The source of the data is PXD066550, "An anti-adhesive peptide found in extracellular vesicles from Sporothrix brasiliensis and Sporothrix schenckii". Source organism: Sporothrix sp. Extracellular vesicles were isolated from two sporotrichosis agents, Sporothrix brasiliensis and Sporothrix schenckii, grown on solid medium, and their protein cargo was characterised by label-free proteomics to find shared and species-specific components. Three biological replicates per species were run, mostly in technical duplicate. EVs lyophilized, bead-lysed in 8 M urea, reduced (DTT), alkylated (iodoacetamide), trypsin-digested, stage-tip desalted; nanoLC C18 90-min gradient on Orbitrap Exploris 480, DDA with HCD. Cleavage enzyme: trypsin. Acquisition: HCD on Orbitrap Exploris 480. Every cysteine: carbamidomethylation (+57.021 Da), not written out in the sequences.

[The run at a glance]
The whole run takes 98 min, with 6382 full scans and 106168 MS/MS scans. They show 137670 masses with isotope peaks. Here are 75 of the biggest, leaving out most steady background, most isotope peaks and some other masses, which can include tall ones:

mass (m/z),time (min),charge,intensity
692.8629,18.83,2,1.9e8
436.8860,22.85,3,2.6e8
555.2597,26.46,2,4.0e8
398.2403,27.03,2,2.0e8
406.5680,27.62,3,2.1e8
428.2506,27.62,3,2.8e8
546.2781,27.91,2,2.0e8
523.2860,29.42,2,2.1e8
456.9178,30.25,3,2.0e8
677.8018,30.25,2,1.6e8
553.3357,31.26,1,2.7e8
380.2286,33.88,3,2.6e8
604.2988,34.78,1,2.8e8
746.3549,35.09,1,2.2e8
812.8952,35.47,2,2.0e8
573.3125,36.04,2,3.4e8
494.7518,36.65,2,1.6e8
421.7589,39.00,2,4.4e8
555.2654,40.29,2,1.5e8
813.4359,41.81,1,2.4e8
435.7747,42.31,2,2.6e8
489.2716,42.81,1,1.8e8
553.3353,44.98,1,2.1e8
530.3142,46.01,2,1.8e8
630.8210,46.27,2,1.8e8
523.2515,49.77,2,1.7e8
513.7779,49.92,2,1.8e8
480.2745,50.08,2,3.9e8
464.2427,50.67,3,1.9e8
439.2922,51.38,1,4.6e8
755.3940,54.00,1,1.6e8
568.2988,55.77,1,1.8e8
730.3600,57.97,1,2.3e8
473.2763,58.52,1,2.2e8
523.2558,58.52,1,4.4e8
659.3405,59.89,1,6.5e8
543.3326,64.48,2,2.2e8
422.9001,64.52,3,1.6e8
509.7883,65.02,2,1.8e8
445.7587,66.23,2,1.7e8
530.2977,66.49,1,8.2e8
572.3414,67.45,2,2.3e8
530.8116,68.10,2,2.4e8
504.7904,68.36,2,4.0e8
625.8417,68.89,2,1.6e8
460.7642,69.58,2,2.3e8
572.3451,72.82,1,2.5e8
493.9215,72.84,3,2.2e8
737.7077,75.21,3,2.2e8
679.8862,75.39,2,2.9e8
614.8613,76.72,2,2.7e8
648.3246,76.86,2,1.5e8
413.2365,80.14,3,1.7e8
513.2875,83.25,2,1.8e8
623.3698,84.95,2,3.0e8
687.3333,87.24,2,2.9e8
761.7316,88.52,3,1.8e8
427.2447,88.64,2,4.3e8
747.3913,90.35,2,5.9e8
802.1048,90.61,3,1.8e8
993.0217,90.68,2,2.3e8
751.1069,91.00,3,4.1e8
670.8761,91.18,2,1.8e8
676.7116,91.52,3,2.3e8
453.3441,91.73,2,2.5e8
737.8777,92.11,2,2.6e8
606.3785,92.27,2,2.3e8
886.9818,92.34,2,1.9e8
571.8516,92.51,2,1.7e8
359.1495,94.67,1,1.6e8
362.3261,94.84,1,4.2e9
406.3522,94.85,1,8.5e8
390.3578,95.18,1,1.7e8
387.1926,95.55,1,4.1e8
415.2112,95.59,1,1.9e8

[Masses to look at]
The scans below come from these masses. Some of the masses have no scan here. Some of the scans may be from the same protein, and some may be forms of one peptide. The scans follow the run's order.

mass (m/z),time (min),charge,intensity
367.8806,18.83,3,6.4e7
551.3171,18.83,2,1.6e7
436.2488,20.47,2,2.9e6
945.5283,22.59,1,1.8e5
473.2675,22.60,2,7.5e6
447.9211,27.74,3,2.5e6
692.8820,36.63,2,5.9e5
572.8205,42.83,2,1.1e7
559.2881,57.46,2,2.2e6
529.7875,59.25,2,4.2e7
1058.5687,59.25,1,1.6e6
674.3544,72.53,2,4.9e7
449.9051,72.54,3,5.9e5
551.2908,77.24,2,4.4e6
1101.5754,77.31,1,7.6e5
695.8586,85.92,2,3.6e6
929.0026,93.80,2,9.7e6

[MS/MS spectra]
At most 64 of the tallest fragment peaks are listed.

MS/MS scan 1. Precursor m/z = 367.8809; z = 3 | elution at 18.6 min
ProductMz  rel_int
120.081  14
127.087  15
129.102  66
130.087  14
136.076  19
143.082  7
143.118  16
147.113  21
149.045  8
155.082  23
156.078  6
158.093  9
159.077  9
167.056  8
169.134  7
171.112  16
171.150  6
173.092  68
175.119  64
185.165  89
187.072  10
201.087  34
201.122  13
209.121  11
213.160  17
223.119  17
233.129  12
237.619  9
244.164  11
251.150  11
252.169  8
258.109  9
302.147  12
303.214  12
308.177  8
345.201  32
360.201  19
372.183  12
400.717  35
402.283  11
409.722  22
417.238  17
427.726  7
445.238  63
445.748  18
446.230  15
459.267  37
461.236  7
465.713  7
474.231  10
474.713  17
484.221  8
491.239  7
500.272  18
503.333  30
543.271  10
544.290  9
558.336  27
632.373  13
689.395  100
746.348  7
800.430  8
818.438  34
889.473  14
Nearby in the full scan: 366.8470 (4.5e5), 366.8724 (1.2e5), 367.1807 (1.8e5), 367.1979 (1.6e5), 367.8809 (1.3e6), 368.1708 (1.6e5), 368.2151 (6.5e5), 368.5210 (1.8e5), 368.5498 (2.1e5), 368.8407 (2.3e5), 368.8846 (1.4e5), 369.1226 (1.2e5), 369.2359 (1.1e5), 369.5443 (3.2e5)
Candidate: LVAEGETVKR
Estimated probability: 99%
Alternative assignments: none
Ions assigned: int VA-28 (143.118), y(1)-17 (158.093), int EG-28 (159.077), int VA (171.112), int AE-28 (173.092), y(1) (175.119), a(2) (185.165), int EG (187.072), int AE (201.087), int TV (201.122), b(2) (213.160), y(4)(2+) (252.169), int AEG (258.109), y(2) (303.214), y(5)-17(2+) (308.177), y(6)(2+) (345.201), y(7)-18(2+) (400.717), y(3) (402.283), y(7)(2+) (409.722), y(8)(2+) (445.238), y(4) (503.333), y(5) (632.373), y(6) (689.395), y(7)-18 (800.430), y(7) (818.438), y(8) (889.473)

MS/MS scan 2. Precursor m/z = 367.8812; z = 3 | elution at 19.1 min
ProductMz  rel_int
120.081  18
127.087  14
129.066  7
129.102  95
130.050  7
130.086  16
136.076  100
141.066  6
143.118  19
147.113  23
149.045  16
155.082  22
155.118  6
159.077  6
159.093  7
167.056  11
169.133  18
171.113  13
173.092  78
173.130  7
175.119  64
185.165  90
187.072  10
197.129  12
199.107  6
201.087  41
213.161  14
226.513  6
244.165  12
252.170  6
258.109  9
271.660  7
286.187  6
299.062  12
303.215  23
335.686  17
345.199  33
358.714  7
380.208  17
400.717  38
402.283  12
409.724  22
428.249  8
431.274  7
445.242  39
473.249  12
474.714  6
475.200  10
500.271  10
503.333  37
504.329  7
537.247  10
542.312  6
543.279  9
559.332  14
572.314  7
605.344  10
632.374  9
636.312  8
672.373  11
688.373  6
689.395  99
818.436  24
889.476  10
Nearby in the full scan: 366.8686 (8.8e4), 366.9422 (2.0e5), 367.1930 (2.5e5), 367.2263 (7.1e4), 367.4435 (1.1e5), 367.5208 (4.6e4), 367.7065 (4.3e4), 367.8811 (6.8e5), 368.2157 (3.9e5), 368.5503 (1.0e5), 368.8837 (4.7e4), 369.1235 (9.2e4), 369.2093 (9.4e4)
Same precursor as scan 1. Shared peaks include that scan's y(4)(2+), y(5), y(6), y(6)(2+), y(7), y(7)(2+), y(8) and y(8)(2+).
Candidate: LVAEGETVKR
Estimated probability: 99%
Alternative assignments: none
Ions assigned: int VA-28 (143.118), int EG-28 (159.077), int VA (171.113), int AE-28 (173.092), y(1) (175.119), a(2) (185.165), int EG (187.072), int AE (201.087), b(2) (213.161), y(4)(2+) (252.170), int AEG (258.109), y(2)-17 (286.187), y(2) (303.215), y(6)(2+) (345.199), y(7)-18(2+) (400.717), y(3) (402.283), y(7)(2+) (409.724), y(8)(2+) (445.242), y(4) (503.333), y(5) (632.374), y(6)-17 (672.373), y(6) (689.395), y(7) (818.436), y(8) (889.476)

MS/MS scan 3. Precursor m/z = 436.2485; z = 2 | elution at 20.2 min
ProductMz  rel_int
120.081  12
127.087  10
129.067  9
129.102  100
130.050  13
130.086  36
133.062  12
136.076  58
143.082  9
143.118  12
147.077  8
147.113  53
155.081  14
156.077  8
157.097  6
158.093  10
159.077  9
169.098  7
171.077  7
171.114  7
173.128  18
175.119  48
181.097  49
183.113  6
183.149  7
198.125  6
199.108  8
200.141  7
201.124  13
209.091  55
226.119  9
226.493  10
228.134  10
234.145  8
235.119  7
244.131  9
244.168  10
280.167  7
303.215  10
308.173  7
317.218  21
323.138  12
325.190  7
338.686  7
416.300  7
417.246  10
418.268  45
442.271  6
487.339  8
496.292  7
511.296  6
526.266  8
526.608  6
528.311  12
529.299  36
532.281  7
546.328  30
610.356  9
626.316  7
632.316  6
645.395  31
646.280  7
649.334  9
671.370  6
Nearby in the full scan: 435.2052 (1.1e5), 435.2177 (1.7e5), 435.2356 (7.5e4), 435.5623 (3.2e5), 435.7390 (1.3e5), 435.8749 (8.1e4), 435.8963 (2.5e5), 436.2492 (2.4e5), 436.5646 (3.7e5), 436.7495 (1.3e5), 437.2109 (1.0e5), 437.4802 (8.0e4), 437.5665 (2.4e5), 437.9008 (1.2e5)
Candidate: EPVQTGLK
Estimated probability: 99%
Alternative assignments: none
Ions assigned: y(1)-18 (129.102), y(1)-17 (130.086), y(1) (147.113), a(2) (199.108), y(4)-17(2+) (201.124), b(2)-18 (209.091), y(3) (317.218), int PVQ (325.190), y(4) (418.268), y(5)-18 (528.311), y(5)-17 (529.299), y(5) (546.328), y(6) (645.395)

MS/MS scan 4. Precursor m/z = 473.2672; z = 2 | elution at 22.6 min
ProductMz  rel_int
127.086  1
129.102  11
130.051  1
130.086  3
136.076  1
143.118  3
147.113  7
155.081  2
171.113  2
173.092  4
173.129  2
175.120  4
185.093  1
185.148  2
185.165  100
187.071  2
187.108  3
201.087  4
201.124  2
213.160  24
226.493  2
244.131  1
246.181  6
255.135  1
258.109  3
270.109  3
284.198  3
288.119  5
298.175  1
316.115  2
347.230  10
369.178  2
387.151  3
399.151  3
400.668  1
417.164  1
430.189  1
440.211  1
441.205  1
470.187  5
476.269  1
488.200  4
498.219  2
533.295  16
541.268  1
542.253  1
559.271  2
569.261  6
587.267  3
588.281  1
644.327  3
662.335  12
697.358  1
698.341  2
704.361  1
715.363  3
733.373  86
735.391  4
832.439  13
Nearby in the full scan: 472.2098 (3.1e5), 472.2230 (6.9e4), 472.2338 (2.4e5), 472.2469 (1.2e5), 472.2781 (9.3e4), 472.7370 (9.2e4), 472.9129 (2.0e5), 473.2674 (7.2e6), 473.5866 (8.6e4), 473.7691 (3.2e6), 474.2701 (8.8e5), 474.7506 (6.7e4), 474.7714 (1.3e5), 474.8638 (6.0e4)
Relative to scan 1, this peptide measures about 156.10 Da lighter. Shared peaks include that scan's b(2). Shifted by that mass: that scan's y(2) to 147.113 (y(1) here), y(3) to 246.181 (y(2) here), y(4) to 347.230 (y(3) here), y(5) to 476.269 (y(4) here), y(6) to 533.295 (y(5) here).
Candidate: LVAEGETVK
Estimated probability: 99%
Alternative assignments: none
Ions assigned: y(1)-18 (129.102), y(1)-17 (130.086), int VA-28 (143.118), y(1) (147.113), int VA (171.113), int AE-28 (173.092), int TV-28 (173.129), a(2) (185.165), int EG (187.071), int AE (201.087), int TV (201.124), b(2) (213.160), y(2) (246.181), int AEG (258.109), int GET-18 (270.109), b(3) (284.198), int GET (288.119), int EGE (316.115), y(3) (347.230), int AEGE (387.151), int EGET (417.164), y(4) (476.269), y(5) (533.295), y(6)-18 (644.327), y(6) (662.335), y(7)-18 (715.363), y(7) (733.373), y(8) (832.439)

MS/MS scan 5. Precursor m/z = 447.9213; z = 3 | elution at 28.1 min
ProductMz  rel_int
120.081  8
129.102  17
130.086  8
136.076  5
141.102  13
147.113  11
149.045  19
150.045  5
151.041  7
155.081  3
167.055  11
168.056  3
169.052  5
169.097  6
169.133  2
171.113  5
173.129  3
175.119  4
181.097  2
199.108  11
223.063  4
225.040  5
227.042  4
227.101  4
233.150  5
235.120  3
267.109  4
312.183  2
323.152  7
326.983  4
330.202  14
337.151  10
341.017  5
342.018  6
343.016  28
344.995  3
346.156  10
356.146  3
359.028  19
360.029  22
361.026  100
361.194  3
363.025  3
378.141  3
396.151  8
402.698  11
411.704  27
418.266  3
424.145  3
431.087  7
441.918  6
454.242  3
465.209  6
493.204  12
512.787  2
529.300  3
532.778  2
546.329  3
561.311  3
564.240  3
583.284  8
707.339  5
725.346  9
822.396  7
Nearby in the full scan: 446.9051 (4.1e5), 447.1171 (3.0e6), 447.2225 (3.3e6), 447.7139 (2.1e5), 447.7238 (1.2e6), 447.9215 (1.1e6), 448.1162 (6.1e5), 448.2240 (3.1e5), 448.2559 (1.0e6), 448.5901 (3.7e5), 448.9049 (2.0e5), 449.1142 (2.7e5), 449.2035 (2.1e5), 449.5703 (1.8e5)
Against scan 3, this peptide measures about 470.26 Da heavier. Shared peaks include scan 3's y(1), y(4) and y(5).
Candidate: QSVREPVQTGLK
Estimated probability: 85%
Alternative assignments: none
Ions assigned: y(1)-18 (129.102), y(1)-17 (130.086), y(1) (147.113), y(4) (418.266), p-18(3+) (441.918), b(4)-17 (454.242), y(5)-17 (529.300), b(10)-18(2+) (532.778), y(5) (546.329), b(5)-17 (583.284)

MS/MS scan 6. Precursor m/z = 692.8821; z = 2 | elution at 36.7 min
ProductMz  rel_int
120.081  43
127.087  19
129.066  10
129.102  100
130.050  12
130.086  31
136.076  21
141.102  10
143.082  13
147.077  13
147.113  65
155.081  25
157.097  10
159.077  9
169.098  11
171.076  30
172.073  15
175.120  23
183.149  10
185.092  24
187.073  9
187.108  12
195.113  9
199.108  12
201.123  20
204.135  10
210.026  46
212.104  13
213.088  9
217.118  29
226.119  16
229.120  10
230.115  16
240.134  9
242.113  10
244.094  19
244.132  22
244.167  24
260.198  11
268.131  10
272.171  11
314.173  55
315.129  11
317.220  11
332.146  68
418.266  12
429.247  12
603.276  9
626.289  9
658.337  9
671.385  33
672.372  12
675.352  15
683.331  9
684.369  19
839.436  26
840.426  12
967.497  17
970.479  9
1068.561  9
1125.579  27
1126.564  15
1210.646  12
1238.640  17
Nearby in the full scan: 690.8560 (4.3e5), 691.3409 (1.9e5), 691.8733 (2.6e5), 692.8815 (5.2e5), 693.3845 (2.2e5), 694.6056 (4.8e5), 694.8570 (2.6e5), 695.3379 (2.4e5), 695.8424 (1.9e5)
Compared with scan 3, the neutral mass is about 513.27 Da heavier. The peaks in common include that scan's y(1), y(3) and y(4).
Candidate: (+43.01)-QSVREPVQTGLK
Estimated probability: 80%
Alternative assignments: none
Ions assigned: y(1)-18 (129.102), y(1)-17 (130.086), y(1) (147.113), b(1) (172.073), y(2) (260.198), y(3) (317.220), y(4) (418.266), b(5)-17 (626.289), p-17(2+) (684.369), b(7) (839.436), b(8) (967.497), b(9) (1068.561), b(10) (1125.579), b(11) (1238.640)

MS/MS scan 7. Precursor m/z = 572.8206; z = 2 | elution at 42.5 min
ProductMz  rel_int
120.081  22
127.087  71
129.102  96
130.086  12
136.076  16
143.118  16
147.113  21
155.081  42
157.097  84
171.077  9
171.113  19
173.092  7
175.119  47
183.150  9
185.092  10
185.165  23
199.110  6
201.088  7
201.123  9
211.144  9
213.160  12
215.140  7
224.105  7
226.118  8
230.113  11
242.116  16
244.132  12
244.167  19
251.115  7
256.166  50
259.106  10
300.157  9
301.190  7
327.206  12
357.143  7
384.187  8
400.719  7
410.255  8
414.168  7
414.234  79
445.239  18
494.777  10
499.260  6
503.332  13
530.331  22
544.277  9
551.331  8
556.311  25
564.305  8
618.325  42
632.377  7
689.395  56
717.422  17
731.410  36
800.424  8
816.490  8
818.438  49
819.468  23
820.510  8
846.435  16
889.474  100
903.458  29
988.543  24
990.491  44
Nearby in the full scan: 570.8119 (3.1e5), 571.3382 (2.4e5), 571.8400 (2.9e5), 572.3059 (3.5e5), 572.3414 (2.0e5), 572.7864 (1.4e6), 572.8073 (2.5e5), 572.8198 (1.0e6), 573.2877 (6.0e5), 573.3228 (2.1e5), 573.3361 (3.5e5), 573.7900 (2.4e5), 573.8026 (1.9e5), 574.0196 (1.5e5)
Relative to scan 2, the neutral mass is about 43.00 Da heavier. Recurring here: scan 2's y(1), y(4), y(5), y(6), y(7), y(8) and y(8)(2+). Moved by the same mass: scan 2's b(2) to 256.166.
Candidate: (+43.01)-LVAEGETVKR
Estimated probability: 85%
Alternative assignments: none
Ions assigned: a(1) (129.102), int VA-28 (143.118), b(1) (157.097), int VA (171.113), int AE-28 (173.092), y(1) (175.119), int AE (201.088), int TV (201.123), b(2) (256.166), int VAE (300.157), b(3) (327.206), y(7)-18(2+) (400.719), y(8)(2+) (445.239), y(9)(2+) (494.777), y(4) (503.332), p-17(2+) (564.305), y(5) (632.377), y(6) (689.395), y(7)-18 (800.424), y(7) (818.438), y(8) (889.474), y(9) (988.543)

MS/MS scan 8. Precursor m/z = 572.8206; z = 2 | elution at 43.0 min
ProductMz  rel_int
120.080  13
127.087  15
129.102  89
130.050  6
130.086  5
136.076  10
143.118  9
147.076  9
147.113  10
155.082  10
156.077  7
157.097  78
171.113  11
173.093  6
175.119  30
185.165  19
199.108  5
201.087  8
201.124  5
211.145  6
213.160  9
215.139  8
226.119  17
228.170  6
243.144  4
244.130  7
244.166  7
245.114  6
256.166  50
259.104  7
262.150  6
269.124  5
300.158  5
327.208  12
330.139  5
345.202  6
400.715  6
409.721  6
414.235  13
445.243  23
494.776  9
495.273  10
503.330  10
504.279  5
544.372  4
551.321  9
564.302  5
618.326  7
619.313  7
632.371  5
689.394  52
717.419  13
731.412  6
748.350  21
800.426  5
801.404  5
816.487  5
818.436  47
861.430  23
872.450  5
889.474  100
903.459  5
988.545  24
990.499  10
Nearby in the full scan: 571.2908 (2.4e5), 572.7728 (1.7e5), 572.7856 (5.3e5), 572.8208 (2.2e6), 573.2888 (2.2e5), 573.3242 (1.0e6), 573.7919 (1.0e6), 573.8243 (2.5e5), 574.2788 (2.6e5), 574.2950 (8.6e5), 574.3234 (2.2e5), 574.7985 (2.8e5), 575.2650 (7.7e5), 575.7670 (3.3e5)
The same precursor as scan 7. The peaks in common include scan 7's y(4), y(5), y(6), y(7), y(8), y(8)(2+), y(9) and y(9)(2+).
Candidate: (+43.01)-LVAEGETVKR
Estimated probability: 90%
Alternative assignments: none
Ions assigned: a(1) (129.102), int VA-28 (143.118), b(1) (157.097), int VA (171.113), int AE-28 (173.093), y(1) (175.119), int AE (201.087), int TV (201.124), a(2) (228.170), b(2) (256.166), int VAE (300.158), b(3) (327.208), y(6)(2+) (345.202), y(7)-18(2+) (400.715), y(7)(2+) (409.721), y(8)(2+) (445.243), y(9)(2+) (494.776), y(4) (503.330), p-17(2+) (564.302), y(5) (632.371), y(6) (689.394), y(7)-18 (800.426), y(7)-17 (801.404), y(7) (818.436), y(8)-17 (872.450), y(8) (889.474), y(9) (988.545)

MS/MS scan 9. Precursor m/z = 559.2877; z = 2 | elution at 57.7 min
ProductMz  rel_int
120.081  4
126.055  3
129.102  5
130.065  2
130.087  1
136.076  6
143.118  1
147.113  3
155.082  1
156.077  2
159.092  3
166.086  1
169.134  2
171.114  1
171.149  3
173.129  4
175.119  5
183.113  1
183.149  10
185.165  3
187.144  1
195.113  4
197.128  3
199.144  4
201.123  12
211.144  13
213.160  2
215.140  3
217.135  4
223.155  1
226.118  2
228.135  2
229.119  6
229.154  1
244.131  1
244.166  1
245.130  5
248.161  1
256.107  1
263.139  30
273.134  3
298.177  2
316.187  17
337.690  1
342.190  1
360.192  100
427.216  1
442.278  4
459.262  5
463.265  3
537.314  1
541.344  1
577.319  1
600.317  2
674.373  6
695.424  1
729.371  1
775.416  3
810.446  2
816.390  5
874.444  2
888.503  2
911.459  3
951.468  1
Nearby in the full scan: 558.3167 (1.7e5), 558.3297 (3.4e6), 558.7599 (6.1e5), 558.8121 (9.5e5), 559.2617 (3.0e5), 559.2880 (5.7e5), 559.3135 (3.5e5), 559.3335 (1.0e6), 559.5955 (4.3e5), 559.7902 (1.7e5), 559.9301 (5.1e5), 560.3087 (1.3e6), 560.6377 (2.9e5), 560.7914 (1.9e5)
Candidate: (+43.01)-SIDAM(+15.99)VPIGR
Estimated probability: 40%
Alternative assignments: none
Ions assigned: y(1) (175.119), b(2)-18 (226.118), b(2) (244.131), y(4) (442.278), y(5) (541.344), y(7)-64 (695.424), y(8)-64 (810.446), y(8) (874.444)

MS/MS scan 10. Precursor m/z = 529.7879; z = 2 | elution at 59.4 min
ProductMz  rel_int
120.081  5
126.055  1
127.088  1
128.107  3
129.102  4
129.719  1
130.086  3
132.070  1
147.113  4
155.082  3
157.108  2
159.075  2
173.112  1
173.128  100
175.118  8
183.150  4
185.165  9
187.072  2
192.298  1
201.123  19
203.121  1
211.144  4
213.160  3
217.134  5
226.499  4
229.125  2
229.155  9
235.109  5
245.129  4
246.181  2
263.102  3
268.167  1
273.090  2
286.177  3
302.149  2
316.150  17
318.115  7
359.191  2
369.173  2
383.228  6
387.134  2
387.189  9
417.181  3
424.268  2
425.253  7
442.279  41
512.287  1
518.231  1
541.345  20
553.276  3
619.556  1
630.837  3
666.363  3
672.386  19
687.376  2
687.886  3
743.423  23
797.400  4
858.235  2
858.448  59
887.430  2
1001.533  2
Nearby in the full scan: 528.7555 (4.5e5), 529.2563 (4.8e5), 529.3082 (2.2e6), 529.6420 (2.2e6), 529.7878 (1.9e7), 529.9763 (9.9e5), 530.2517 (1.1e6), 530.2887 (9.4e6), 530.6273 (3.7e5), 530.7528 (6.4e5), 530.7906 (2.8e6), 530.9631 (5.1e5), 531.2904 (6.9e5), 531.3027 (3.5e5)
Candidate: SIDAMVPIGR
Estimated probability: 99%
Alternative assignments: none
Ions assigned: y(1)-18 (157.108), int DA-28 (159.075), a(2) (173.128), y(1) (175.118), int PI-28 (183.150), int DA (187.072), b(2) (201.123), int PI (211.144), int PIG (268.167), b(3) (316.150), a(4) (359.191), b(4)-18 (369.173), b(4) (387.189), int DAMV (417.181), y(4)-18 (424.268), y(4)-17 (425.253), y(4) (442.279), b(5) (518.231), y(5) (541.345), y(6) (672.386), y(7) (743.423), y(8) (858.448)

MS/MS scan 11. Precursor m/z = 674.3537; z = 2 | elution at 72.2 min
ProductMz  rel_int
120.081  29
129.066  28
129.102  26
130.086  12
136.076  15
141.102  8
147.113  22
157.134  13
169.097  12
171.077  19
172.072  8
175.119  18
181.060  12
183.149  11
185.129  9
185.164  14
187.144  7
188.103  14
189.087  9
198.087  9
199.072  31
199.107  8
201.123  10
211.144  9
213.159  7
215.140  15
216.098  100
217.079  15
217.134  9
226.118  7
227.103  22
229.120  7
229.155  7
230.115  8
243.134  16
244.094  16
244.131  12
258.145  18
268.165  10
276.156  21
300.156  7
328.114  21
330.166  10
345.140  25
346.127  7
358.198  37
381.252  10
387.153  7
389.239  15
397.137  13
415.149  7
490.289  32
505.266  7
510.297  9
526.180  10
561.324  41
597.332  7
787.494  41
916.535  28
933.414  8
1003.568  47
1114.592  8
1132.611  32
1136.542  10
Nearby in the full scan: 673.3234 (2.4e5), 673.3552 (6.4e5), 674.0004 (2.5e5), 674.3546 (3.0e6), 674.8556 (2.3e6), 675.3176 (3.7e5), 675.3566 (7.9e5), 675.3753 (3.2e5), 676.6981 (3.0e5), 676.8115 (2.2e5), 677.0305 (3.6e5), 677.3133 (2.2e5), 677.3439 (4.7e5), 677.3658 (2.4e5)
Candidate: TNESELLATIEK
Estimated probability: 99%
Alternative assignments: none
Ions assigned: y(1)-18 (129.102), y(1)-17 (130.086), y(1) (147.113), int LA-28 (157.134), int LA (185.129), int TI-28 (187.144), a(2) (188.103), b(2)-18 (198.087), b(2)-17 (199.072), int TI (215.140), b(2) (216.098), int EL (243.134), int NE (244.094), y(2)-18 (258.145), y(2) (276.156), b(3)-17 (328.114), int SEL (330.166), b(3) (345.140), int ESE (346.127), y(3) (389.239), b(4)-17 (415.149), y(4) (490.289), y(5) (561.324), y(7) (787.494), y(8) (916.535), y(9) (1003.568), y(10)-18 (1114.592), y(10) (1132.611)

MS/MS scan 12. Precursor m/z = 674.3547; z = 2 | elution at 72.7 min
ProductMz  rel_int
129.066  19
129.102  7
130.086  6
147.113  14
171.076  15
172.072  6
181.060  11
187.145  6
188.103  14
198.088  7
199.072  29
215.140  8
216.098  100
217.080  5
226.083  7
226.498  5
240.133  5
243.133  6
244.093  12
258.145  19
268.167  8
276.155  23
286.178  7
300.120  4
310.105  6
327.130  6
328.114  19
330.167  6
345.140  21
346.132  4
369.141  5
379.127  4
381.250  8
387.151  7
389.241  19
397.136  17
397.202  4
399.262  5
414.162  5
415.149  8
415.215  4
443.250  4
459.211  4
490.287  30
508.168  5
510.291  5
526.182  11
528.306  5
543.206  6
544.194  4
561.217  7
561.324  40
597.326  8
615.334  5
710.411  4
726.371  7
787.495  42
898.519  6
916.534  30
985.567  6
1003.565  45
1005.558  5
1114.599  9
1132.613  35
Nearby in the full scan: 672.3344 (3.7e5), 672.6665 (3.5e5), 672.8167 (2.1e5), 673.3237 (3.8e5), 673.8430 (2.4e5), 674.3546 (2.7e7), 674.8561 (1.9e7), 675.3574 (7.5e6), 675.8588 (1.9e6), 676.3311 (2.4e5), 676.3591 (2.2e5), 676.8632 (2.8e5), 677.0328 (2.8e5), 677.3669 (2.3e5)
The same precursor as scan 11. Shared peaks include scan 11's y(2), y(3), y(4), y(5), y(7), y(8), y(9) and y(10).
Candidate: TNESELLATIEK
Estimated probability: 99%
Alternative assignments: none
Ions assigned: y(1)-18 (129.102), y(1)-17 (130.086), y(1) (147.113), int TI-28 (187.145), a(2) (188.103), b(2)-18 (198.088), b(2)-17 (199.072), int TI (215.140), b(2) (216.098), int ES (217.080), int NE-18 (226.083), int EL (243.133), int NE (244.093), y(2)-18 (258.145), int LAT-18 (268.167), y(2) (276.155), int LAT (286.178), b(3)-18 (327.130), b(3)-17 (328.114), int SEL (330.167), b(3) (345.140), y(3) (389.241), int LLAT (399.262), b(4)-18 (414.162), b(4)-17 (415.149), int SELL (443.250), int ESEL (459.211), y(4) (490.287), b(5)-18 (543.206), b(5)-17 (544.194), b(5) (561.217), y(5) (561.324), y(7) (787.495), y(8)-18 (898.519), y(8) (916.534), y(9) (1003.565), y(10)-18 (1114.599), y(10) (1132.613)

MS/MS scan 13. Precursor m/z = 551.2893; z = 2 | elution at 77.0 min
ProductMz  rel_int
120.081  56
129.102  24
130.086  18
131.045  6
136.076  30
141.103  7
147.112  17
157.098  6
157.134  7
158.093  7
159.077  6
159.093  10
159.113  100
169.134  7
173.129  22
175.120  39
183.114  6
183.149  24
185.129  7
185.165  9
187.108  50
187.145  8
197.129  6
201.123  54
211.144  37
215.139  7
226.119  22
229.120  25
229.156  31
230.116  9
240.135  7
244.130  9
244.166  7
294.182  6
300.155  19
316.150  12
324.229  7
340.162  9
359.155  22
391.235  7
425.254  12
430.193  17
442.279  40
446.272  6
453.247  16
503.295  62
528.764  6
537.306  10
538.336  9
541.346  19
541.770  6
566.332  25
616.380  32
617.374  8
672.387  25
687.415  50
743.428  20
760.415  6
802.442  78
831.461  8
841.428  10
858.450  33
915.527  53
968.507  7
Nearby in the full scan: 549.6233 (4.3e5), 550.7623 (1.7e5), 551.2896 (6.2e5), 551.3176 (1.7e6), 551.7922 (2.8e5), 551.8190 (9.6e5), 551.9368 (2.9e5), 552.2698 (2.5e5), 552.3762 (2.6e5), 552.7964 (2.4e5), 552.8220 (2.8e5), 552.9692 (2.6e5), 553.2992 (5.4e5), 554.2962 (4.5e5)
Relative to scan 10, this peptide measures about 43.00 Da heavier. The peaks in common include that scan's y(1), y(4), y(5), y(6), y(7) and y(8). Shifted by that mass: scan 10's b(2) to 244.130, b(3) to 359.155, b(4) to 430.193.
Candidate: (+43.01)-SIDAMVPIGR
Estimated probability: 90%
Alternative assignments: none
Ions assigned: b(1) (131.045), y(1)-17 (158.093), y(1) (175.120), b(2)-18 (226.119), b(2) (244.130), int IDA (300.155), b(3) (359.155), y(4)-17 (425.254), b(4) (430.193), y(4) (442.279), y(5) (541.346), y(6) (672.387), y(7) (743.428), y(8)-17 (841.428), y(8) (858.450)

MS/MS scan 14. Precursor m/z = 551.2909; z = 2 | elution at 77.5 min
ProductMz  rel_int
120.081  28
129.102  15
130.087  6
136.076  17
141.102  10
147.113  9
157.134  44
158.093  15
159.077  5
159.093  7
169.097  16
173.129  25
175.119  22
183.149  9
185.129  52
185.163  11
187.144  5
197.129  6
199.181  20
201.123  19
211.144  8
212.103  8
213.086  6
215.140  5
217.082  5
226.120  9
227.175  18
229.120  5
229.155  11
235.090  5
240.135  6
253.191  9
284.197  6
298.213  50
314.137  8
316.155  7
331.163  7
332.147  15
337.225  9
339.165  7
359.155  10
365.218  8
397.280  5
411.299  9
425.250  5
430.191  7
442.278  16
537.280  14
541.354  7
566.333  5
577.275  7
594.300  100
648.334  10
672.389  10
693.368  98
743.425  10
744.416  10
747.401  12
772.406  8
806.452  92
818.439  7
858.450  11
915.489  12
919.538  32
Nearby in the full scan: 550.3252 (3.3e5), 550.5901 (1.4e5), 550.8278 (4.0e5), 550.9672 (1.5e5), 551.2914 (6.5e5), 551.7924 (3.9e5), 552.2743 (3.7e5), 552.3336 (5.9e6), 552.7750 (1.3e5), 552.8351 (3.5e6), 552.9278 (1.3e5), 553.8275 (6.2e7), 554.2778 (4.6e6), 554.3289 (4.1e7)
Candidate: (+43.01)-SIDAMVPIGR
Estimated probability: 40%
Alternative assignments: none
Ions assigned: y(1)-17 (158.093), y(1) (175.119), b(2)-18 (226.120), a(3) (331.163), b(3) (359.155), y(4)-17 (425.250), b(4) (430.191), y(4) (442.278), y(5) (541.354), y(6) (672.389), y(7) (743.425), y(8) (858.450)

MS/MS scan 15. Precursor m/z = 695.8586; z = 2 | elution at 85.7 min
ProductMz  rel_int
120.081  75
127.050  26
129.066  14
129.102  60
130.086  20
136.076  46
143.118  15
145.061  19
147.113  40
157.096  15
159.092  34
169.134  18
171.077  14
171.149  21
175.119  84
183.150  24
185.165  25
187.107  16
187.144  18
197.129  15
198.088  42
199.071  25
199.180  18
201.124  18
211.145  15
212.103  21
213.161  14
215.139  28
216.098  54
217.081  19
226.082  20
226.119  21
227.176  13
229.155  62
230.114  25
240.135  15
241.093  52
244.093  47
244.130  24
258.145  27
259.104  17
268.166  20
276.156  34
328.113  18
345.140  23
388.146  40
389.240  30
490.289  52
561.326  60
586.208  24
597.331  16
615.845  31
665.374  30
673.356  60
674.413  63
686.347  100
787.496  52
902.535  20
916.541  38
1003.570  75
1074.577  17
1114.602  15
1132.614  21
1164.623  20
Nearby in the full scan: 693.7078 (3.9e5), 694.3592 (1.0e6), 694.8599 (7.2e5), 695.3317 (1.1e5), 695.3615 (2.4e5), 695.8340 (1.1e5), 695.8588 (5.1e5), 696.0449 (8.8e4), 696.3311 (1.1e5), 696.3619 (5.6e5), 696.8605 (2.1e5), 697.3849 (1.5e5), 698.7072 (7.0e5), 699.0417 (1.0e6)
Relative to scan 12, the neutral mass is about 43.01 Da heavier. The peaks in common include scan 12's y(2), y(3), y(4), y(5), y(7), y(8), y(9) and y(10). Shifted by that mass: that scan's b(2) to 259.104, b(3) to 388.146.
Candidate: (+43.01)-TNESELLATIEK
Estimated probability: 90%
Alternative assignments: none
Ions assigned: y(1)-18 (129.102), y(1)-17 (130.086), b(1) (145.061), y(1) (147.113), b(2)-18 (241.093), y(2)-18 (258.145), b(2) (259.104), y(2) (276.156), b(3) (388.146), y(3) (389.240), y(4) (490.289), y(5) (561.326), b(5)-18 (586.208), y(6) (674.413), y(7) (787.496), y(8) (916.541), y(9) (1003.570), y(10)-18 (1114.602), y(10) (1132.614)

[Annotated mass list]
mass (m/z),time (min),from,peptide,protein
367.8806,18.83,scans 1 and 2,LVAEGETVKR,ATP1
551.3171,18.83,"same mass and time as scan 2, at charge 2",LVAEGETVKR,ATP1
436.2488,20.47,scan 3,EPVQTGLK,ATP1
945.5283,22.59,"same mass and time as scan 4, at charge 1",LVAEGETVK,ATP1
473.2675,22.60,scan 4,LVAEGETVK,ATP1
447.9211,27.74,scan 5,QSVREPVQTGLK,ATP1
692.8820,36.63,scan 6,(+43.01)-QSVREPVQTGLK (uncertain),"ATP1, if the peptide is right"
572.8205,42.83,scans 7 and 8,(+43.01)-LVAEGETVKR,ATP1
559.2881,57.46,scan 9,(+43.01)-SIDAM(+15.99)VPIGR (only a guess),"ATP1, if the peptide is right"
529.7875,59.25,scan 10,SIDAMVPIGR,ATP1
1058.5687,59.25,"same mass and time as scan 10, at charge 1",SIDAMVPIGR,ATP1
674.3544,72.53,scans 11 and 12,TNESELLATIEK,ATP1
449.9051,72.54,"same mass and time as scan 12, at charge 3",TNESELLATIEK,ATP1
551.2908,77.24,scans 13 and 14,(+43.01)-SIDAMVPIGR,ATP1
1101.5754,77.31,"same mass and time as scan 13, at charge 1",(+43.01)-SIDAMVPIGR,ATP1
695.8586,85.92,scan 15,(+43.01)-TNESELLATIEK,ATP1
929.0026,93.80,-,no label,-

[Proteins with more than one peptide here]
- Scans 1, 2, 3, 4, 5, 7, 8, 10, 11, 12, 13 and 15: 6 peptides of ATP synthase subunit alpha (ATP1, A0ABP0BDD3, Sporothrix eucalyptigena). These scans cover residues 120-129, 179-200 and 513-524 of its 549 residues. Scans 6, 9 and 14 may belong here too.